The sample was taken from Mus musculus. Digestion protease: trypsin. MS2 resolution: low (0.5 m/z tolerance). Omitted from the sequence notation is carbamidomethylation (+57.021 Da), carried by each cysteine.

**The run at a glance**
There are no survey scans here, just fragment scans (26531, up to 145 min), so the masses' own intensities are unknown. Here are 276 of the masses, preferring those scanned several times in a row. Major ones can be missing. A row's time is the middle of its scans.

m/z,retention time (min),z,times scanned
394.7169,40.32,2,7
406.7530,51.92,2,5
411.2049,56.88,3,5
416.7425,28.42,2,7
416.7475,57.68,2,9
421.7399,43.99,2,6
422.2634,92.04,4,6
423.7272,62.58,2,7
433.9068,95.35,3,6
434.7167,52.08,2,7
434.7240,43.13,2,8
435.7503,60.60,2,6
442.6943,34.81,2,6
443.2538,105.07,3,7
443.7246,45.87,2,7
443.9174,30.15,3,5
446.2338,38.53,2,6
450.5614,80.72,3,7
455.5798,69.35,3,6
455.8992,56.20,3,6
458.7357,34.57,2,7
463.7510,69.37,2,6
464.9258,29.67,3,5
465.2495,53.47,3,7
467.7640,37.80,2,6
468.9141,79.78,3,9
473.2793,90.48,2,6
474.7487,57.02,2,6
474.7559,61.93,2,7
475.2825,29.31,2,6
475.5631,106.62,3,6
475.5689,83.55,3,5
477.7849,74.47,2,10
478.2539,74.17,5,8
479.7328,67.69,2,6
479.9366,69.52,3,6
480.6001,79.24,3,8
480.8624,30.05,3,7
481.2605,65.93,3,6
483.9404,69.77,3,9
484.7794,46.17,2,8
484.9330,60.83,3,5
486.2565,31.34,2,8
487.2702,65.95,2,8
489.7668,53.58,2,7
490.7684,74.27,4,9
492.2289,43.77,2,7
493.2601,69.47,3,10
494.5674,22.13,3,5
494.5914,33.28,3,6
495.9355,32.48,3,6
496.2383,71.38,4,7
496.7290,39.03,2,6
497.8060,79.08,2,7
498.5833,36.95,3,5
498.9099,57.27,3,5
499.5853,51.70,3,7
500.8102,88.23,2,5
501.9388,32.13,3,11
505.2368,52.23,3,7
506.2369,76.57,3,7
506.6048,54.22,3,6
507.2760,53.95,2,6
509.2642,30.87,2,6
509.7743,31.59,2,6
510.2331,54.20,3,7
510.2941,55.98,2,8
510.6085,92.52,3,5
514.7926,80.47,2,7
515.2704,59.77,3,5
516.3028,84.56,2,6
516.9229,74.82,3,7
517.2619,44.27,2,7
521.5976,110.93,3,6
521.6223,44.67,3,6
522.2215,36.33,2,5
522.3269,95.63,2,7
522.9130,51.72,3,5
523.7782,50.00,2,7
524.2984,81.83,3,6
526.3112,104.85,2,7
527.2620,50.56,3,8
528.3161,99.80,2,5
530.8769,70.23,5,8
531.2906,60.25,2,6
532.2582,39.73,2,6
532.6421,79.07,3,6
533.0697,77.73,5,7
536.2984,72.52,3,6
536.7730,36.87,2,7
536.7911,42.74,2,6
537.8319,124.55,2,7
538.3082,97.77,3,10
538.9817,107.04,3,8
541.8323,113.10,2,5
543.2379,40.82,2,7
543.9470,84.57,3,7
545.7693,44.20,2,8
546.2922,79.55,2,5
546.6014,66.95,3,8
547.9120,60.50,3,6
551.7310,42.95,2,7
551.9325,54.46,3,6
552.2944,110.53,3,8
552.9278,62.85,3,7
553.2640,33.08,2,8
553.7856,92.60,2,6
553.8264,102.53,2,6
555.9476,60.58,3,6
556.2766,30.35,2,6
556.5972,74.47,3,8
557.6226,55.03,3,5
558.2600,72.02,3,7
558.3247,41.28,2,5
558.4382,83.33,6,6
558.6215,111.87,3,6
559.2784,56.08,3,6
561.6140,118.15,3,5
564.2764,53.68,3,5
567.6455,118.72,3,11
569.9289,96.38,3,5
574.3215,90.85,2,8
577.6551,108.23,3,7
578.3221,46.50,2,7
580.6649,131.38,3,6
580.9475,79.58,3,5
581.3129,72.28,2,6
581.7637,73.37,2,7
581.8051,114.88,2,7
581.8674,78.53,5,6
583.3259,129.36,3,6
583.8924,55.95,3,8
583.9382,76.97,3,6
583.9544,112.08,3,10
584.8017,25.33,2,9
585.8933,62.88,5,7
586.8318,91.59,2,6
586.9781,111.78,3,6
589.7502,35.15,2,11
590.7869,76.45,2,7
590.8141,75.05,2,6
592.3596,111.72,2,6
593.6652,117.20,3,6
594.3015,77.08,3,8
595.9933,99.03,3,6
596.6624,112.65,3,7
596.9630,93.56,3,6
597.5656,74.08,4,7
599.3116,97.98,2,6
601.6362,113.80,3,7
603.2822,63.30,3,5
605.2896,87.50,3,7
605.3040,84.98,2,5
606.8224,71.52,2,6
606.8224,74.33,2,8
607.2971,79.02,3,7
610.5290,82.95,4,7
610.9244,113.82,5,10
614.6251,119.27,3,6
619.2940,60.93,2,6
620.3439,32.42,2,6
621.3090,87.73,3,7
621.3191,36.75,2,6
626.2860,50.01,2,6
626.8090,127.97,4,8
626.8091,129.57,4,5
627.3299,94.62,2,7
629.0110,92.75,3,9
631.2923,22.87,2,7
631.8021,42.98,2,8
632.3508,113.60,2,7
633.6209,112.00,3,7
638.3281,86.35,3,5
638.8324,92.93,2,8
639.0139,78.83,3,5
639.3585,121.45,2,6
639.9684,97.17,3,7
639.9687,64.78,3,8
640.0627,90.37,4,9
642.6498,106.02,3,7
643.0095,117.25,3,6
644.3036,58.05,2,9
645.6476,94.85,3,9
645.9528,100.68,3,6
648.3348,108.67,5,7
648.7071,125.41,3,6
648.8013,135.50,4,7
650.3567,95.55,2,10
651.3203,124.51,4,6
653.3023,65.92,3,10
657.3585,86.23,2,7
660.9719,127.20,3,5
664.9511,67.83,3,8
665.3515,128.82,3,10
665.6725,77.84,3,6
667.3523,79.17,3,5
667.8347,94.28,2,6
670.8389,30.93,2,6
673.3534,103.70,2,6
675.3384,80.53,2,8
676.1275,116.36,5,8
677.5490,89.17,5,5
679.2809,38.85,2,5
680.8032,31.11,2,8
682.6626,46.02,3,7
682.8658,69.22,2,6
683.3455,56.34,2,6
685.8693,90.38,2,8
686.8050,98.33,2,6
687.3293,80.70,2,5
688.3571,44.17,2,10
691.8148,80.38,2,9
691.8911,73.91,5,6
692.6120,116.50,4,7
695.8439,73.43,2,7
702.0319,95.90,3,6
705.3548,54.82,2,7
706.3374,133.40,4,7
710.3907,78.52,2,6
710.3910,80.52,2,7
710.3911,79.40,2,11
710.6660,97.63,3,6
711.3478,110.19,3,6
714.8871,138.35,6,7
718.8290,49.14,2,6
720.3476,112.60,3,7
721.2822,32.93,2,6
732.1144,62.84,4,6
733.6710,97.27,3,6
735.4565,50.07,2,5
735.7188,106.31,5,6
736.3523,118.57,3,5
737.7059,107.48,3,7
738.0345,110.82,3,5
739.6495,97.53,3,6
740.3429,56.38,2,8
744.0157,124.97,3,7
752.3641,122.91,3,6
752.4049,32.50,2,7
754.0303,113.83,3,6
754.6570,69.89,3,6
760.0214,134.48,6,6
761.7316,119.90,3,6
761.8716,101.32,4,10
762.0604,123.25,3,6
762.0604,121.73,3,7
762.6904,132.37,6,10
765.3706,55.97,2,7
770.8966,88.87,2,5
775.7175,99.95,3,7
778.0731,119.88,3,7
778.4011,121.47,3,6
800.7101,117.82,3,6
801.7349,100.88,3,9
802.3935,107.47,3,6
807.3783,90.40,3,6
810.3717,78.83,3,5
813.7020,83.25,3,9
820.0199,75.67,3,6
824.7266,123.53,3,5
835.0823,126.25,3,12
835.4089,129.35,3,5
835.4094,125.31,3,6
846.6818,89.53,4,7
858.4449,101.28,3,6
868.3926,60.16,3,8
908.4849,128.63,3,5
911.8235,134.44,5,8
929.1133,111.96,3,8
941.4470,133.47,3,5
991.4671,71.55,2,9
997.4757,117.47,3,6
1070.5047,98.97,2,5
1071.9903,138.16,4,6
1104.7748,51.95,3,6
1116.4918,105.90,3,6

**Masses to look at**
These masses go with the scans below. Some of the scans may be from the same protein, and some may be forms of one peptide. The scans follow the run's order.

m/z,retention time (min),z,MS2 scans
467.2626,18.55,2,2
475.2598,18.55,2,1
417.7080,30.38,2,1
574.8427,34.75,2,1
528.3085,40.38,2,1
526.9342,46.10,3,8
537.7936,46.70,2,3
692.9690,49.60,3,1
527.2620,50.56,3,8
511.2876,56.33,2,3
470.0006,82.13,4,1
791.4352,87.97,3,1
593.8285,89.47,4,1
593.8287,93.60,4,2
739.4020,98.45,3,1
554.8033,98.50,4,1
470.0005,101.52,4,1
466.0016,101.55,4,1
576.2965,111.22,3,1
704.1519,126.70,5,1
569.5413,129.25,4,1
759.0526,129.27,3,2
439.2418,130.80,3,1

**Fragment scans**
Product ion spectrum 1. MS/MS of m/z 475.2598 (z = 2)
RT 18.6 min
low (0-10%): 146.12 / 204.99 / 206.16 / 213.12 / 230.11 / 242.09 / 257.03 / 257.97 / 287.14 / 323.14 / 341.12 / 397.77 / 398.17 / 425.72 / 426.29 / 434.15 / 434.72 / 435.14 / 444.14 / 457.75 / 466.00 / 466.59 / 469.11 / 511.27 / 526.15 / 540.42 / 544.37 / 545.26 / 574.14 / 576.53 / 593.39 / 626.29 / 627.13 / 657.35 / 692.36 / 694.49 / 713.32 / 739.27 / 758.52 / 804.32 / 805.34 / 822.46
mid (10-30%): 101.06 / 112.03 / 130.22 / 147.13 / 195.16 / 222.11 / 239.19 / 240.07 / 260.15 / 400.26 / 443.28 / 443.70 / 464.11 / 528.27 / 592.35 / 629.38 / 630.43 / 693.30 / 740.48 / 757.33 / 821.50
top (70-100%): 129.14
Fragment annotation:
101.06	a1
129.14	y1-H2O
147.13	y1
239.19	b2-H2O
240.07	b2-NH3
242.09	y2-H2O
257.03	b2
260.15	y2
341.12	b3-NH3
464.11	y4
592.35	y5
693.30	y6
694.49	y6 isotope
804.32	y7-NH3
821.50	y7
822.46	y7 isotope
Proposed sequence: KQTQGM[+15.9949]IK
Assignment confidence: 0.99
Other contenders: -

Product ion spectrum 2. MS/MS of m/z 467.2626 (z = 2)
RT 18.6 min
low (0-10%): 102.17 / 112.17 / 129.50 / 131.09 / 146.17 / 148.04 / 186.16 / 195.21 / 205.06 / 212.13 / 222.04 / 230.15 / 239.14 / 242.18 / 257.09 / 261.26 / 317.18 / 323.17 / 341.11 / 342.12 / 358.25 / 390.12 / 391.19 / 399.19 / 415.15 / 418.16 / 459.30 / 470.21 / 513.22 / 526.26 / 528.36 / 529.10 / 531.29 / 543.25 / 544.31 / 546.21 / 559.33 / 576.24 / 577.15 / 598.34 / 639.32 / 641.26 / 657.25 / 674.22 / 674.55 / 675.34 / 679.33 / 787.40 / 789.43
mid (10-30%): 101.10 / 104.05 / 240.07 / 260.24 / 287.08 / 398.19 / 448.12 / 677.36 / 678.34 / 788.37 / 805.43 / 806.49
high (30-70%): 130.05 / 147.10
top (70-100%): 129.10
Relative to scan 1, the neutral mass is about 15.99 Da lighter. Shared peaks include that scan's b2, y1 and y2. Moved by the same mass: scan 1's y4 to 448.12, y5 to 576.24, y6 to 677.36, y7 to 805.43.
Fragment annotation:
101.10	a1
104.05	immonium M
129.10	y1-H2O
147.10	y1
239.14	b2-H2O
240.07	b2-NH3
242.18	y2-H2O
257.09	b2
260.24	y2
341.11	b3-NH3
358.25	b3
391.19	y3
448.12	y4
526.26	b5-NH3
543.25	b5
559.33	y5-NH3
576.24	y5
657.25	b6-NH3
674.22	b6
677.36	y6
787.40	b7
788.37	y7-NH3
789.43	y7-NH3 isotope
805.43	y7
Proposed sequence: KQTQGMIK
Assignment confidence: 0.99
Other contenders: -

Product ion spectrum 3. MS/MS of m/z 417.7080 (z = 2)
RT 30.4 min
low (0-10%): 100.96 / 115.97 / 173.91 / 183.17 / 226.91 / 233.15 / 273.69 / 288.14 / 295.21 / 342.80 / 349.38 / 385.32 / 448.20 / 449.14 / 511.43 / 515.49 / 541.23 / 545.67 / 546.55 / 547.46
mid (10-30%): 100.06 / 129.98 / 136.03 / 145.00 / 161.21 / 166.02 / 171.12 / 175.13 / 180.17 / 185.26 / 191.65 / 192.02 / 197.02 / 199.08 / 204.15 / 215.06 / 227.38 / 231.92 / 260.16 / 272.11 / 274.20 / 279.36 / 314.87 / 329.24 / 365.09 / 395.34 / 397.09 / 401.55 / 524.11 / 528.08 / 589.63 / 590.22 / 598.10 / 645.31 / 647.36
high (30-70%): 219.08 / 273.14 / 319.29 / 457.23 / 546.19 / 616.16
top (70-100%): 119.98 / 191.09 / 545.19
Fragment annotation:
119.98	immonium F
175.13	y1
191.09	a2
219.08	b2
231.92	y2
272.11	b3-H2O
273.14	y5++
319.29	y3
448.20	y4
545.19	y5
616.16	y6
Proposed sequence: AFAPESGR
Assignment confidence: 0.99
Other contenders: -

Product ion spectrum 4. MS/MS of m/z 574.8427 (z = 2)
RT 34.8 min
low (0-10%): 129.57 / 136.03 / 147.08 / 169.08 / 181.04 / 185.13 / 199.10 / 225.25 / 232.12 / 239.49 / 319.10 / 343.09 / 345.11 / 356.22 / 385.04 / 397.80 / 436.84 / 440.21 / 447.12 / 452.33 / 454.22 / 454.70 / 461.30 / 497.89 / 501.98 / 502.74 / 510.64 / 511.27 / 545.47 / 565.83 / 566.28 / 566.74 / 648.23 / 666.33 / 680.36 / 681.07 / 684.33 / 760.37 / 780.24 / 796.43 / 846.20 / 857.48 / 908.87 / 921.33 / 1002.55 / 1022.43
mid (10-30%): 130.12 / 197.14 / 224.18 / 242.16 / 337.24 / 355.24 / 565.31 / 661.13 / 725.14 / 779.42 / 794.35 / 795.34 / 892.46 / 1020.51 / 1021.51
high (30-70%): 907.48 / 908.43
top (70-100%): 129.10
Fragment annotation:
129.10	y1-H2O
136.03	immonium Y
147.08	y1
224.18	b2-H2O
242.16	b2
337.24	b3-H2O
355.24	b3
356.22	b3 isotope
397.80	y6++
452.33	b4-NH3
454.22	y7++
511.27	y8++
565.31	y4
565.83	p-H2O++
680.36	y5
794.35	y6
907.48	y7
908.43	y7 isotope
1020.51	y8
Proposed sequence: KLINDYVRK
Assignment confidence: 0.99
Other contenders: -

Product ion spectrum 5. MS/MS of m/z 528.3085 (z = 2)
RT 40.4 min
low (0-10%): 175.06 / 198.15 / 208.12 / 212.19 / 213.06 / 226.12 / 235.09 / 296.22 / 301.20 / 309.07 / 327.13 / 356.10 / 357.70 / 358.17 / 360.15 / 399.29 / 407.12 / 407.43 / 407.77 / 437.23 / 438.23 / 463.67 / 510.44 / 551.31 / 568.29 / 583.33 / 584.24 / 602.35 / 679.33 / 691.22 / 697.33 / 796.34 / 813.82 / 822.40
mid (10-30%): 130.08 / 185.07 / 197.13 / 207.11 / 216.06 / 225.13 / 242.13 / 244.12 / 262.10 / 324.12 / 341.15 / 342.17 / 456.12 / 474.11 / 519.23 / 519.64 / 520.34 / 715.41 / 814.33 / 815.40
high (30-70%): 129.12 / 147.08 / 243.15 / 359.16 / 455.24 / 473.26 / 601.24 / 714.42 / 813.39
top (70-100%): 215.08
Fragment annotation:
129.12	y1-H2O
147.08	y1
215.08	a2
225.13	b2-H2O
243.15	b2
262.10	y2
301.20	y5++
324.12	b3-H2O
341.15	y3-H2O
342.17	b3
357.70	y6++
359.16	y3
360.15	y3 isotope
407.12	y7++
437.23	b4-H2O
455.24	b4
473.26	y4
474.11	y4 isotope
519.23	p-H2O++
584.24	y5-NH3
601.24	y5
602.35	y5 isotope
679.33	b6-H2O
714.42	y6
715.41	y6 isotope
796.34	y7-NH3
813.39	y7
Proposed sequence: ELVLKNPDK
Assignment confidence: 0.99
Other contenders: -

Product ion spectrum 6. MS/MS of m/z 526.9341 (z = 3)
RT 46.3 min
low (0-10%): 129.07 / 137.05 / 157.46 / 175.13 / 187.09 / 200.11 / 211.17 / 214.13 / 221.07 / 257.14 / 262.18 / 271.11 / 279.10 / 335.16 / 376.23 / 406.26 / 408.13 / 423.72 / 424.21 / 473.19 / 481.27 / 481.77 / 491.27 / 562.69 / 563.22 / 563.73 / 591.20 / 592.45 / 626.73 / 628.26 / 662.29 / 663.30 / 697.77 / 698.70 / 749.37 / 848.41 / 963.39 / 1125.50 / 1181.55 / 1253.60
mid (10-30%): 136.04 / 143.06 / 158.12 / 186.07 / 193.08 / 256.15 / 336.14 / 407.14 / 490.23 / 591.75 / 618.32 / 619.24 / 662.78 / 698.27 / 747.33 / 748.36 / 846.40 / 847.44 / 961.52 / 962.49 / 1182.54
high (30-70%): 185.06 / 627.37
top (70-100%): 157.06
Fragment annotation:
136.04	immonium Y
157.06	y1-H2O or a2
175.13	y1
185.06	b2
256.15	b3
262.18	y2
376.23	y3
423.72	y7++
490.23	y4
491.27	y4 isotope
563.22	y9++
591.75	y10++
618.32	y5 or b7
626.73	y11++
662.78	y12++
698.27	y13++
747.33	y6
846.40	y7
961.52	y8 or b10
1181.55	y10
Proposed sequence: ALAAAGYDVEKNNSR
Assignment confidence: 0.99
Other contenders: -

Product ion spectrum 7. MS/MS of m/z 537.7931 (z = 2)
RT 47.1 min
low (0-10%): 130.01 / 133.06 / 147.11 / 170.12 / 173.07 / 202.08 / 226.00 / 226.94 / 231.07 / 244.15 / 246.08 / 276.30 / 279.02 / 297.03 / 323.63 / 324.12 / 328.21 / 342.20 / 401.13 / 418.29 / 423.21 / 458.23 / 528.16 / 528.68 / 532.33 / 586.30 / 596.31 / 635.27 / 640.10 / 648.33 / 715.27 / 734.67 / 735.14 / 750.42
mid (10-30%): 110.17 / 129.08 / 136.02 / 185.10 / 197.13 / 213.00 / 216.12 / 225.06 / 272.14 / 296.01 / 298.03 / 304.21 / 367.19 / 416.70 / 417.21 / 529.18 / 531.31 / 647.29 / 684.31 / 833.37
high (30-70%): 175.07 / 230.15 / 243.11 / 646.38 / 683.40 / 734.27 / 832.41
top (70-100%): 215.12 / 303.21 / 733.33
Fragment annotation:
175.07	y1
215.12	a2
225.06	b2-H2O
243.11	b2
303.21	y2
323.63	y5++
342.20	b3
367.19	y6++
416.70	y7++
528.68	p-H2O++
531.31	y4
532.33	y4 isotope
646.38	y5
647.29	y5 isotope
715.27	y6-H2O
733.33	y6
734.27	y6 isotope
832.41	y7
833.37	y7 isotope
Proposed sequence: ELVSDLDKR
Assignment confidence: 0.99
Other contenders: -

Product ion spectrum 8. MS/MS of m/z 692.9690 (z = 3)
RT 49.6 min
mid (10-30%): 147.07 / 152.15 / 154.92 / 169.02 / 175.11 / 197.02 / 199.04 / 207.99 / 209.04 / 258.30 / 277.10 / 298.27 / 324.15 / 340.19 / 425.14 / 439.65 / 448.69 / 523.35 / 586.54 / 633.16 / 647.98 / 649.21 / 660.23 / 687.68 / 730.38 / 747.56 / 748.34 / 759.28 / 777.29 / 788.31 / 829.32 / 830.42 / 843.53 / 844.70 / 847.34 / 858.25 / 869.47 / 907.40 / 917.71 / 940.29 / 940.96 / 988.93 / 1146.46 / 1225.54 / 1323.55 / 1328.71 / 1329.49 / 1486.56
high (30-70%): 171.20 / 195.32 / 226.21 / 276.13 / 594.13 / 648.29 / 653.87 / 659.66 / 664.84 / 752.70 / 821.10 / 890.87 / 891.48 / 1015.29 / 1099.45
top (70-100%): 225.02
Fragment annotation: none made
Proposed sequence: none found

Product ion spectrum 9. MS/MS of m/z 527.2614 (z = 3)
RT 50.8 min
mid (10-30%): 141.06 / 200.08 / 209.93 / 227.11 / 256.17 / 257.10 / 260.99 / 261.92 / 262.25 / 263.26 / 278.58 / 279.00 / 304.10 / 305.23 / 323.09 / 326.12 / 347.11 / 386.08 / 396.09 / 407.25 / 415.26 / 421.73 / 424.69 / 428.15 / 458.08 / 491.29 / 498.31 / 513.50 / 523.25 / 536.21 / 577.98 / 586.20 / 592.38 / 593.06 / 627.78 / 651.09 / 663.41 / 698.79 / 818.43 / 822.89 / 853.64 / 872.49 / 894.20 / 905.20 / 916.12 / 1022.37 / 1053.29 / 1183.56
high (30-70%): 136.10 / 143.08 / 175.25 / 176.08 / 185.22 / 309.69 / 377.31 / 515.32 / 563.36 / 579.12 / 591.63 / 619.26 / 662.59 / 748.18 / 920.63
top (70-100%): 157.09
Against scan 6, the neutral mass is about 0.98 Da heavier. Shared peaks include that scan's b2, b3, y1, y2, y9++, y10++ and y12++.
Fragment annotation:
136.10	immonium Y
157.09	a2 or y1-H2O
175.25	y1
185.22	b2
256.17	b3
261.92	y2
309.69	b7++
377.31	y3
424.69	y7++
491.29	y4
563.36	y9++
591.63	y10++
619.26	y5
627.78	y11++
662.59	y12++
698.79	y13++
748.18	y6
Proposed sequence: ALAAAGYDVEKNN[+0.9840]SR
Assignment confidence: 0.75
Other contenders: ALAAAGYDVEKN[+0.9840]NSR (0.15)

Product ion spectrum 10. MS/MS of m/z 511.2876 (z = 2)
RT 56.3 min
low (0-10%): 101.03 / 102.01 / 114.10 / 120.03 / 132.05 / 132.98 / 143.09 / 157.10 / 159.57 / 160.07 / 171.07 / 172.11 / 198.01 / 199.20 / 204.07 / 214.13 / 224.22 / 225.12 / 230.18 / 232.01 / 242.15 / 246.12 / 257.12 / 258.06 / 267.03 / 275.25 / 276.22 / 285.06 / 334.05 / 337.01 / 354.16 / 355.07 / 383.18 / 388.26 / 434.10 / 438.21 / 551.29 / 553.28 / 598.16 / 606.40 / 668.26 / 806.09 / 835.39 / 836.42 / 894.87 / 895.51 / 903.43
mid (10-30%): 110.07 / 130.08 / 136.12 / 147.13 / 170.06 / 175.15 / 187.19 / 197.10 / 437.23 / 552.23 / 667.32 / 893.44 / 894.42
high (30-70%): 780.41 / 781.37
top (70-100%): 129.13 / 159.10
Relative to scan 4, the neutral mass is about 127.11 Da lighter. Shared peaks include that scan's b2. Moved by the same mass: that scan's y6 to 667.32 (y5 here), y7 to 780.41 (y6 here), y8 to 893.44 (y7 here).
Fragment annotation:
101.03	a1
136.12	immonium Y
157.10	y1-H2O
175.15	y1
214.13	a2
224.22	b2-H2O
225.12	b2-NH3
242.15	b2
257.12	y2-NH3
437.23	y3
438.21	y3 isotope
552.23	y4
553.28	y4 isotope
667.32	y5
668.26	y5 isotope
780.41	y6
893.44	y7
Proposed sequence: KLIN[+0.9840]DYVR
Assignment confidence: 0.90
Other contenders: -

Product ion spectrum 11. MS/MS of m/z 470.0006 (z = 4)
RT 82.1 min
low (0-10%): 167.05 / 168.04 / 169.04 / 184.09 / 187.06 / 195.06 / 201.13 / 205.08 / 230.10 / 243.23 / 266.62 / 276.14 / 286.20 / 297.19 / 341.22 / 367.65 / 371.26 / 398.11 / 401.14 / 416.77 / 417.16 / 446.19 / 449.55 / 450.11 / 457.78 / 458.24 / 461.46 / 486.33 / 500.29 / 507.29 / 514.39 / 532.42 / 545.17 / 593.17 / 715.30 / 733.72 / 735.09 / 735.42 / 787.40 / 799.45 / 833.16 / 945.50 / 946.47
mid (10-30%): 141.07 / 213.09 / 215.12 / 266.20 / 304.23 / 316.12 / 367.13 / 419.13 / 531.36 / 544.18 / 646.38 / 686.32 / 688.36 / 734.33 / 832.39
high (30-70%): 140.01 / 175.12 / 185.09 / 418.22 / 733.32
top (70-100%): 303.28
Relative to scan 7, the neutral mass is about 802.40 Da heavier. Shared peaks include that scan's y1, y2, y4, y5, y6, y6++, y7 and y7++.
Fragment annotation:
175.12	y1
213.09	b2-NH3
230.10	b2
266.20	y4++
286.20	y2-NH3
303.28	y2
316.12	y8+++
341.22	b3-NH3
367.13	y6++
416.77	y7++
418.22	y3
419.13	y3 isotope
507.29	y13+++
531.36	y4
532.42	y4 isotope
544.18	b5-H2O
646.38	y5
733.32	y6
832.39	y7
945.50	y8
Proposed sequence: QTQGM[+15.9949]IKELVSDLDKR
Assignment confidence: 0.99
Other contenders: -

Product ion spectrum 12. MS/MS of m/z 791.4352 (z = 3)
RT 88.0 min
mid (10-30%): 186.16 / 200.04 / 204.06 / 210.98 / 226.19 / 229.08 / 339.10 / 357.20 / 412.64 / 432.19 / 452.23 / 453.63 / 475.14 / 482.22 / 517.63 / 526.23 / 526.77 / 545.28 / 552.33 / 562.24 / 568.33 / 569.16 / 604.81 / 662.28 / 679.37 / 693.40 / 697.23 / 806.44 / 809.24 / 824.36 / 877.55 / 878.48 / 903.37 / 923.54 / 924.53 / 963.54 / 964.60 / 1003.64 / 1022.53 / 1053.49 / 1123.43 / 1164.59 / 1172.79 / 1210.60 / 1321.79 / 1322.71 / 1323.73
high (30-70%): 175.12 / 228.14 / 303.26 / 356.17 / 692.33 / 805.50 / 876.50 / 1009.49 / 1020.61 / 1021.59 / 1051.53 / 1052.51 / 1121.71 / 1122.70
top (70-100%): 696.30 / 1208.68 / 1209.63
Fragment annotation:
175.12	y1
200.04	a2
228.14	b2
303.26	y2
356.17	b3
357.20	b3 isotope
412.64	b7++
432.19	y3
526.23	b9++
545.28	y4
552.33	y10-H2O++
604.81	y11++
679.37	b6-NH3
692.33	y5
693.40	y5 isotope
696.30	b6
697.23	b6 isotope
805.50	y6
824.36	b7
876.50	y7
877.55	y7 isotope
923.54	b8
924.53	b8 isotope
963.54	y8
964.60	y8 isotope
1009.49	y18++
1020.61	y9
1051.53	b9
1052.51	b9 isotope
1121.71	y10
1164.59	b10
1208.68	y11
1209.63	y11 isotope
1321.79	y12
Proposed sequence: LNQPKDQVQISTGSALFIEKR
Assignment confidence: 0.99
Other contenders: -

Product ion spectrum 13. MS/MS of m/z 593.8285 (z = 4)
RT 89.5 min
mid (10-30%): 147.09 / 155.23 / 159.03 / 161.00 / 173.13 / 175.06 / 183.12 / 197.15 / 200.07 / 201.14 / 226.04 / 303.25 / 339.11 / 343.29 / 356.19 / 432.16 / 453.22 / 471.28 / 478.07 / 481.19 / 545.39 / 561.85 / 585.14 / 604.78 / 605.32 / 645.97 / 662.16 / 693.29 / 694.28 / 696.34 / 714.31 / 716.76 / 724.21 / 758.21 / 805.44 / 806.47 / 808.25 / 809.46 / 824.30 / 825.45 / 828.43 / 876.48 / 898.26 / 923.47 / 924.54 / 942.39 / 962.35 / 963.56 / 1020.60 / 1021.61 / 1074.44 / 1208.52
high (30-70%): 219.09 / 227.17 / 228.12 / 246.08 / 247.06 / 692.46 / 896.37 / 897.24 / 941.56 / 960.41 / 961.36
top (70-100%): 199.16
Same neutral mass as scan 12, in a different charge state. Shared peaks include scan 12's y4, y5, y6, y7, y8, y9, y11 and y11++.
Fragment annotation:
175.06	y1
227.17	b4++
303.25	y2
339.11	b3-NH3
356.19	b3
432.16	y3
453.22	b4
545.39	y4
604.78	y11++
692.46	y5
693.29	y5 isotope
696.34	b6
805.44	y6
806.47	y6 isotope
824.30	b7
876.48	y7
896.37	y16++
923.47	b8
960.41	y17++
963.56	y8
1020.60	y9
1021.61	y9 isotope
1208.52	y11
Proposed sequence: LNQPKDQVQISTGSALFIEKR
Assignment confidence: 0.99
Other contenders: -

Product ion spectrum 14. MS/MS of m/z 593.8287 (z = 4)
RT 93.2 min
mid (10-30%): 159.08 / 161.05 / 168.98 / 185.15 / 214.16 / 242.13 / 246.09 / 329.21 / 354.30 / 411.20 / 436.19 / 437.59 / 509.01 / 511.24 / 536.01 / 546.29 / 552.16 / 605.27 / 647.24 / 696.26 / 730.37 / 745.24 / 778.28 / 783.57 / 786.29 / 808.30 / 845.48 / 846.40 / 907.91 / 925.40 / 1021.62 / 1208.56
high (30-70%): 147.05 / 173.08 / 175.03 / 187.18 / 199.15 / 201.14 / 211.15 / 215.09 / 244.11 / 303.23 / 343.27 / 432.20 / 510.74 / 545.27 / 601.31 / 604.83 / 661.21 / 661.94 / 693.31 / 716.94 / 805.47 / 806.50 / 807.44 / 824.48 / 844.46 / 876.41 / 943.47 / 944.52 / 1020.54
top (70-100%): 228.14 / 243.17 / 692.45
Same precursor as scan 13, but 4 min later. Recurring here: scan 13's y3, y4, y5, y6, y7, y9, y11 and y11++.
Fragment annotation:
175.03	y1
228.14	b2
303.23	y2
432.20	y3
436.19	b4-NH3
510.74	y9++
545.27	y4
604.83	y11++
661.21	y12++
692.45	y5
693.31	y5 isotope
696.26	b6
805.47	y6
824.48	b7
876.41	y7
1020.54	y9
1021.62	y9 isotope
1208.56	y11
Proposed sequence: LNQPKDQVQISTGSALFIEKR
Assignment confidence: 0.99
Other contenders: -

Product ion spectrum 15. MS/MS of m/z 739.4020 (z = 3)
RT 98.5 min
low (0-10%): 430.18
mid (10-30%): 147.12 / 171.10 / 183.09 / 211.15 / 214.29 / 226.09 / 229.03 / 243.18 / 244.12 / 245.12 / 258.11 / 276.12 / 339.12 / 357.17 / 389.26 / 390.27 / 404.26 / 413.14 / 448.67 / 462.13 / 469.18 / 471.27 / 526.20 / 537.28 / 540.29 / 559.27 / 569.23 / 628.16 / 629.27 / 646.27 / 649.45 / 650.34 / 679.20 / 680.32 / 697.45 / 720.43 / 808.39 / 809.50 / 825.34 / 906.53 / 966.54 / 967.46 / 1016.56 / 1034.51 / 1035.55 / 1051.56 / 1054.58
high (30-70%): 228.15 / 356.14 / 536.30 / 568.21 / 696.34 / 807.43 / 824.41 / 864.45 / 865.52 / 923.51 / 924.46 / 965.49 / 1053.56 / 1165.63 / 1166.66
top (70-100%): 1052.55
Compared with scan 12, this peptide measures about 156.10 Da lighter. Shared peaks include scan 12's b2, b3, b6, b7, b8 and b9. Moved by the same mass: scan 12's y2 to 147.12 (y1 here), y3 to 276.12 (y2 here), y4 to 389.26 (y3 here), y5 to 536.30 (y4 here), y6 to 649.45 (y5 here).
Fragment annotation:
147.12	y1
228.15	b2
258.11	y2-H2O
276.12	y2
339.12	b3-NH3
356.14	b3
357.17	b3 isotope
389.26	y3
536.30	y4
537.28	y4 isotope
649.45	y5
696.34	b6
697.45	b6 isotope
720.43	y6
807.43	y7
824.41	b7
825.34	b7 isotope
864.45	y8
923.51	b8
924.46	b8 isotope
965.49	y9
966.54	y9 isotope
1034.51	b9-NH3 or y10-H2O
1035.55	b19++ or y10-NH3
1051.56	b9
1052.55	y10
1053.56	y10 isotope
1165.63	y11
Proposed sequence: LNQPKDQVQISTGSALFIEK
Assignment confidence: 0.99
Other contenders: -

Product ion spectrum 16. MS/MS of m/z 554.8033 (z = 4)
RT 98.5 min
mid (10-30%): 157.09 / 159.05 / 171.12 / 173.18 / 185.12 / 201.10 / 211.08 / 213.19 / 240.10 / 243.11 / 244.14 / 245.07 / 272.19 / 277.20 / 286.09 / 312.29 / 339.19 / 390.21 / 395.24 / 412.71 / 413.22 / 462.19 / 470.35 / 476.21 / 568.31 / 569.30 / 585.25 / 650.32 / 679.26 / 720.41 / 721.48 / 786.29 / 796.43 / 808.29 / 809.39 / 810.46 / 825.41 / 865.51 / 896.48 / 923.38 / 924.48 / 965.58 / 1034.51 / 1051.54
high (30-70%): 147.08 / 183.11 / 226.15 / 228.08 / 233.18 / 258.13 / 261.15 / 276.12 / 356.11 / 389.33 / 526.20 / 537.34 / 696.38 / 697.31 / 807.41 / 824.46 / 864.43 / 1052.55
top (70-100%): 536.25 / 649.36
The same neutral mass as scan 15, in a different charge state and at about the same time. The peaks in common include scan 15's y3, y4, y5, y6, y7, y8, y9 and y10.
Fragment annotation:
147.08	y1
211.08	b2-NH3
228.08	b2
276.12	y2
356.11	b3
389.33	y3
390.21	y3 isotope
412.71	b7++
462.19	b8++
536.25	y4
649.36	y5
650.32	y5 isotope
679.26	b6-NH3
696.38	b6
697.31	b6 isotope
720.41	y6
796.43	a7
807.41	y7
808.29	y7 isotope
824.46	b7
825.41	b7 isotope
864.43	y8
865.51	y8 isotope
923.38	b8
965.58	y9
1034.51	b9-NH3 or y10-H2O
1051.54	b9
1052.55	y10
Proposed sequence: LNQPKDQVQISTGSALFIEK
Assignment confidence: 0.99
Other contenders: -

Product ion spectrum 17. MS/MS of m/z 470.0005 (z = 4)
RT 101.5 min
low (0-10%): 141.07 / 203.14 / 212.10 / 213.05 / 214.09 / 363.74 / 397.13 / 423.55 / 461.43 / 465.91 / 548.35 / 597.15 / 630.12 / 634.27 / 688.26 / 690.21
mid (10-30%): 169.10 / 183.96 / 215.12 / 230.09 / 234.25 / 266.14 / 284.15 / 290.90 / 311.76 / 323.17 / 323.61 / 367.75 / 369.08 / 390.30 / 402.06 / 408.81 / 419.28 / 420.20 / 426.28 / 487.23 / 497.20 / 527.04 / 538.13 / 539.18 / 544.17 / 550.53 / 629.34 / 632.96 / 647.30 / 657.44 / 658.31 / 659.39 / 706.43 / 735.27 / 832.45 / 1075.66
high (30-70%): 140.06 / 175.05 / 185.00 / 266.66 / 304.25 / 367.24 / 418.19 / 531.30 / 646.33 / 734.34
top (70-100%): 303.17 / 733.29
The same precursor as scan 11, but 19 min later. The peaks in common include scan 11's y2, y3, y4, y4++, y5, y6, y6++ and y7.
Fragment annotation:
175.05	y1
212.10	b2-H2O
230.09	b2
266.66	y4++
303.17	y2
323.61	y5++
367.24	y6++
397.13	b4-H2O
418.19	y3
531.30	y4
544.17	b5-H2O
646.33	y5
733.29	y6
734.34	y6 isotope
832.45	y7
Proposed sequence: QTQGM[+15.9949]IKELVSDLDKR
Assignment confidence: 0.99
Other contenders: -

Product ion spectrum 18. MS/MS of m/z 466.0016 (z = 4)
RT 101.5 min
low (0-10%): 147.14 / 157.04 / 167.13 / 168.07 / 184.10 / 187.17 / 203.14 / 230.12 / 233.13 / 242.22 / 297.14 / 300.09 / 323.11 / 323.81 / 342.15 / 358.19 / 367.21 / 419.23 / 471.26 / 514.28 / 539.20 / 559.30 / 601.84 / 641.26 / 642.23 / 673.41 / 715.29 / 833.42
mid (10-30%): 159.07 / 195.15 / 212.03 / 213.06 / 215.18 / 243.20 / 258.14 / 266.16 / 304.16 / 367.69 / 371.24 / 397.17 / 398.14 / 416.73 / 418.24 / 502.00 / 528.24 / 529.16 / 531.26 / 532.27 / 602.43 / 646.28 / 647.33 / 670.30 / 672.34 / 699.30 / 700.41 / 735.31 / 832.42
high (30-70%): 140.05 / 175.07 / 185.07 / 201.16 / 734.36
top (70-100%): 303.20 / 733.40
Relative to scan 17, this peptide measures about 16.00 Da lighter. Recurring here: that scan's y3, y4, y4++, y5, y5++, y6, y6++ and y7.
Fragment annotation:
157.04	y1-H2O
175.07	y1
212.03	b2-H2O
230.12	b2
266.16	y4++
303.20	y2
323.81	y5++
358.19	b3
367.21	y6++
397.17	b4-H2O
398.14	b4-NH3
416.73	y7++
418.24	y3
419.23	y3 isotope
514.28	y4-NH3
528.24	b5-H2O
531.26	y4
601.84	y10++
641.26	b6-H2O
642.23	b6-NH3
646.28	y5
733.40	y6
734.36	y6 isotope
832.42	y7
833.42	y7 isotope
Proposed sequence: QTQGMIKELVSDLDKR
Assignment confidence: 0.99
Other contenders: -

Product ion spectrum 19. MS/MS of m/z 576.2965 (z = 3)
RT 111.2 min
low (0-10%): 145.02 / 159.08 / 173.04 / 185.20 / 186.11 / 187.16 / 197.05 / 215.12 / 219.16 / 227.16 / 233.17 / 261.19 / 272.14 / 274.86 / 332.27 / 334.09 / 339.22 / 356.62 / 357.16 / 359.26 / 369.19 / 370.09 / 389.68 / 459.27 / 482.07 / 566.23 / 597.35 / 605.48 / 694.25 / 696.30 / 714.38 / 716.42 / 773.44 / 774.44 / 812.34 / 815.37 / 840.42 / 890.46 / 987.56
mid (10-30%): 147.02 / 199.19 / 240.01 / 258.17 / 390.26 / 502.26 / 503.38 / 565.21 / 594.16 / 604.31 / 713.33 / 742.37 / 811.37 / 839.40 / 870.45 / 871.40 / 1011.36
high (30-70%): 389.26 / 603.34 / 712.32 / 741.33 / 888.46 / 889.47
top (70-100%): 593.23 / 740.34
Fragment annotation: none made
Proposed sequence: unidentified

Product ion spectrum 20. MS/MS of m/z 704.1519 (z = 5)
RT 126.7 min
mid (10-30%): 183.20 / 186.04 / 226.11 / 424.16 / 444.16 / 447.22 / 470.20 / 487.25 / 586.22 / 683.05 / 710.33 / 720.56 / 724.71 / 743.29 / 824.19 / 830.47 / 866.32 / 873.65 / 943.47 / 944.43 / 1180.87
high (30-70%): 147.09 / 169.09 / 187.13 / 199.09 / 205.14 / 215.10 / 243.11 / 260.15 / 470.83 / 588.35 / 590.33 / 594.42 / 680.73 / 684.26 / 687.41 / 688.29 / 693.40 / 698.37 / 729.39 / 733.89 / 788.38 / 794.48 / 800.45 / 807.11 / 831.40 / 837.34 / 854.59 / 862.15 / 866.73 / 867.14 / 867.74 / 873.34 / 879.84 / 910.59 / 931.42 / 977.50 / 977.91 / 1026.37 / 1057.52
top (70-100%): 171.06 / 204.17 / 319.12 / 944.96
Fragment annotation:
147.09	y1
171.06	a2
186.04	y2-H2O
199.09	b2
204.17	y2
319.12	y3
424.16	b5-NH3
447.22	y4
588.35	b6
594.42	y5
687.41	b7
693.40	y6
788.38	b8
794.48	y7
910.59	y24+++
931.42	y8
977.50	y26+++
1026.37	b19++ or y27+++
1180.87	b22++
Proposed sequence: TPAGNFVTLEEGKGDLEEYGHDLLHTVFKN[+0.9840]GK
Assignment confidence: 0.98
Other contenders: -

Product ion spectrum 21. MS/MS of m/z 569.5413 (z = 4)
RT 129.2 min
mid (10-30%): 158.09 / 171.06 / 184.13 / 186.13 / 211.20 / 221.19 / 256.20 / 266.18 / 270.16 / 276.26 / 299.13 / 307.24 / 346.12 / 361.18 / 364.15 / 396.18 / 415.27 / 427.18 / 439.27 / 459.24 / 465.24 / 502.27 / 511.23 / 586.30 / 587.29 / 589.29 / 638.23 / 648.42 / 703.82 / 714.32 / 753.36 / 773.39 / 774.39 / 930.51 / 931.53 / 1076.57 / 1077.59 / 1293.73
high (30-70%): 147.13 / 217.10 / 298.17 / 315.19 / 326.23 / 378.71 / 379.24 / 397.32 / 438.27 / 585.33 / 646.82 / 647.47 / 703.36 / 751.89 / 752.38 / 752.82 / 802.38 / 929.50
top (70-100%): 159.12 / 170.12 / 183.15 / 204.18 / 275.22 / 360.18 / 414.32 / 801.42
Fragment annotation:
147.13	y1
158.09	b2++
159.12	immonium W
186.13	y2-H2O
204.18	y2
256.20	b4++
275.22	y3
298.17	b2-NH3
315.19	b2
396.18	b3-H2O
414.32	b3
415.27	b3 isotope
438.27	y4
439.27	y4 isotope
465.24	y8++
511.23	b4
585.33	y5
586.30	y5 isotope
589.29	y10++ or y15+++
646.82	y11++
703.36	y12++
714.32	y6
751.89	y13++
773.39	b6
801.42	y7
802.38	y7 isotope
929.50	y8
1076.57	y9
1077.59	y9 isotope
Proposed sequence: WKVPFDPLDTFKSEFYAGK
Assignment confidence: 0.99
Other contenders: -

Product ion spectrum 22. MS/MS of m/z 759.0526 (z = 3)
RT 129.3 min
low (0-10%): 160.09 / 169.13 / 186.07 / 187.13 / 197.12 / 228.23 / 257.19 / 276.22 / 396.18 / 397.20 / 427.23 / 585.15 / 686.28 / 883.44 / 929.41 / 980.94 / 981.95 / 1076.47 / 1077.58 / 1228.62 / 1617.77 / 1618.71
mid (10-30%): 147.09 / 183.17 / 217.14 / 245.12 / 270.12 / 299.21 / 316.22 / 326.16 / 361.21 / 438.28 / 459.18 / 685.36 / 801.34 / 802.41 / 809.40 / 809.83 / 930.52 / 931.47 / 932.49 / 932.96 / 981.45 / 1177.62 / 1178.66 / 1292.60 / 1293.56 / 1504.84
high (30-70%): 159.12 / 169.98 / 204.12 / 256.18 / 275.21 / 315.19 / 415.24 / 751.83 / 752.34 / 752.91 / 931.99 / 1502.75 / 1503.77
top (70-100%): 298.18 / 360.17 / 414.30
Same neutral mass as scan 21, at another charge and at about the same time. The peaks in common include that scan's y2, y3, y4, y5, y7, y8, y9 and y13++.
Fragment annotation:
147.09	y1
159.12	immonium W
186.07	y2-H2O
187.13	y2-NH3
204.12	y2
256.18	b4++
275.21	y3
298.18	b2-NH3
315.19	b2
396.18	b3-H2O
397.20	b3-NH3
414.30	b3
415.24	b3 isotope
438.28	y4
585.15	y5
752.34	y13++
752.91	p-H2O+++
801.34	y7
802.41	y7 isotope
809.40	y14++
929.41	y8
931.47	y16++
981.45	y17++
1076.47	y9
1177.62	y10
1292.60	y11
1293.56	y11 isotope
1502.75	y13
1503.77	y13 isotope
1617.77	y14
1618.71	y14 isotope
Proposed sequence: WKVPFDPLDTFKSEFYAGK
Assignment confidence: 0.99
Other contenders: -

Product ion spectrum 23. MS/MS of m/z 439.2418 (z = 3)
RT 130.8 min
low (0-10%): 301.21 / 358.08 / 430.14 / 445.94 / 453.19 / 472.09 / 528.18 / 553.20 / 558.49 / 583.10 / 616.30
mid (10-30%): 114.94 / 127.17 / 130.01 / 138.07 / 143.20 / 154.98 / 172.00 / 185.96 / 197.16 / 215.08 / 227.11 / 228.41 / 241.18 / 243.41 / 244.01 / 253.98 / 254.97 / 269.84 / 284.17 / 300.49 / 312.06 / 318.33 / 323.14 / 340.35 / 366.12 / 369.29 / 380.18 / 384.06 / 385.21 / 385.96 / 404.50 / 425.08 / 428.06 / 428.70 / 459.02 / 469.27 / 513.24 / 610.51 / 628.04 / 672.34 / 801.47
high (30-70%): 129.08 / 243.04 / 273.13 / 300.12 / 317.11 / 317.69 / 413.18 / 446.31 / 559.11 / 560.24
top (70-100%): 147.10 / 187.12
Fragment annotation:
129.08	y1-H2O
147.10	y1
172.00	b2
273.13	b3
317.11	y3
446.31	y4
559.11	y5
672.34	y6
801.47	y7
Proposed sequence: GNTLEEILEGLK
Assignment confidence: 0.99
Other contenders: -

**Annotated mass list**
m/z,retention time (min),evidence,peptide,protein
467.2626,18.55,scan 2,KQTQGMIK,Serpina3n
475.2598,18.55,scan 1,KQTQGM[+15.9949]IK,Serpina3n
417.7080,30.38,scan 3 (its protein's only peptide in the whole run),AFAPESGR,Cfap52 (rests on one peptide)
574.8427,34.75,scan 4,KLINDYVRK,Serpina3n (or a close relative)
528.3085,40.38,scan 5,ELVLKNPDK,Serpina3n
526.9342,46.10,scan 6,ALAAAGYDVEKNNSR,H1-3 (or a close relative)
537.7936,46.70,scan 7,ELVSDLDKR,Serpina3n
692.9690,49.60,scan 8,unknown,-
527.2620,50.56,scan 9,ALAAAGYDVEKNN[+0.9840]SR (site uncertain),H1-3 (or a close relative)
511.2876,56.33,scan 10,KLIN[+0.9840]DYVR,Serpina3n (or a close relative)
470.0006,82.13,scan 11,QTQGM[+15.9949]IKELVSDLDKR,Serpina3n
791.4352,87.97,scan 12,LNQPKDQVQISTGSALFIEKR,Serpina3n
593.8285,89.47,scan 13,LNQPKDQVQISTGSALFIEKR,Serpina3n
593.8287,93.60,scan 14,LNQPKDQVQISTGSALFIEKR,Serpina3n
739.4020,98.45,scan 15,LNQPKDQVQISTGSALFIEK,Serpina3n
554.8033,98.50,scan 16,LNQPKDQVQISTGSALFIEK,Serpina3n
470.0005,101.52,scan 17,QTQGM[+15.9949]IKELVSDLDKR,Serpina3n
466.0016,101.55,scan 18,QTQGMIKELVSDLDKR,Serpina3n
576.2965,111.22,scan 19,unknown,-
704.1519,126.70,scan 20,TPAGNFVTLEEGKGDLEEYGHDLLHTVFKN[+0.9840]GK,Nampt
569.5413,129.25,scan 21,WKVPFDPLDTFKSEFYAGK,Serpina3n
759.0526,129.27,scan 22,WKVPFDPLDTFKSEFYAGK,Serpina3n
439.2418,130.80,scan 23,GNTLEEILEGLK,Serpina3n (or a close relative)

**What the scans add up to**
- Scans 1, 2, 4, 5, 7, 10, 11, 12, 13, 14, 15, 16, 17, 18, 21, 22 and 23: 10 peptides of Serine protease inhibitor A3N (Serpina3n, Q91WP6). These scans cover residues 61-69, 91-102, 124-144, 176-200 and 215-233 of its 418 residues. 3 of the peptides could also come from a close relative.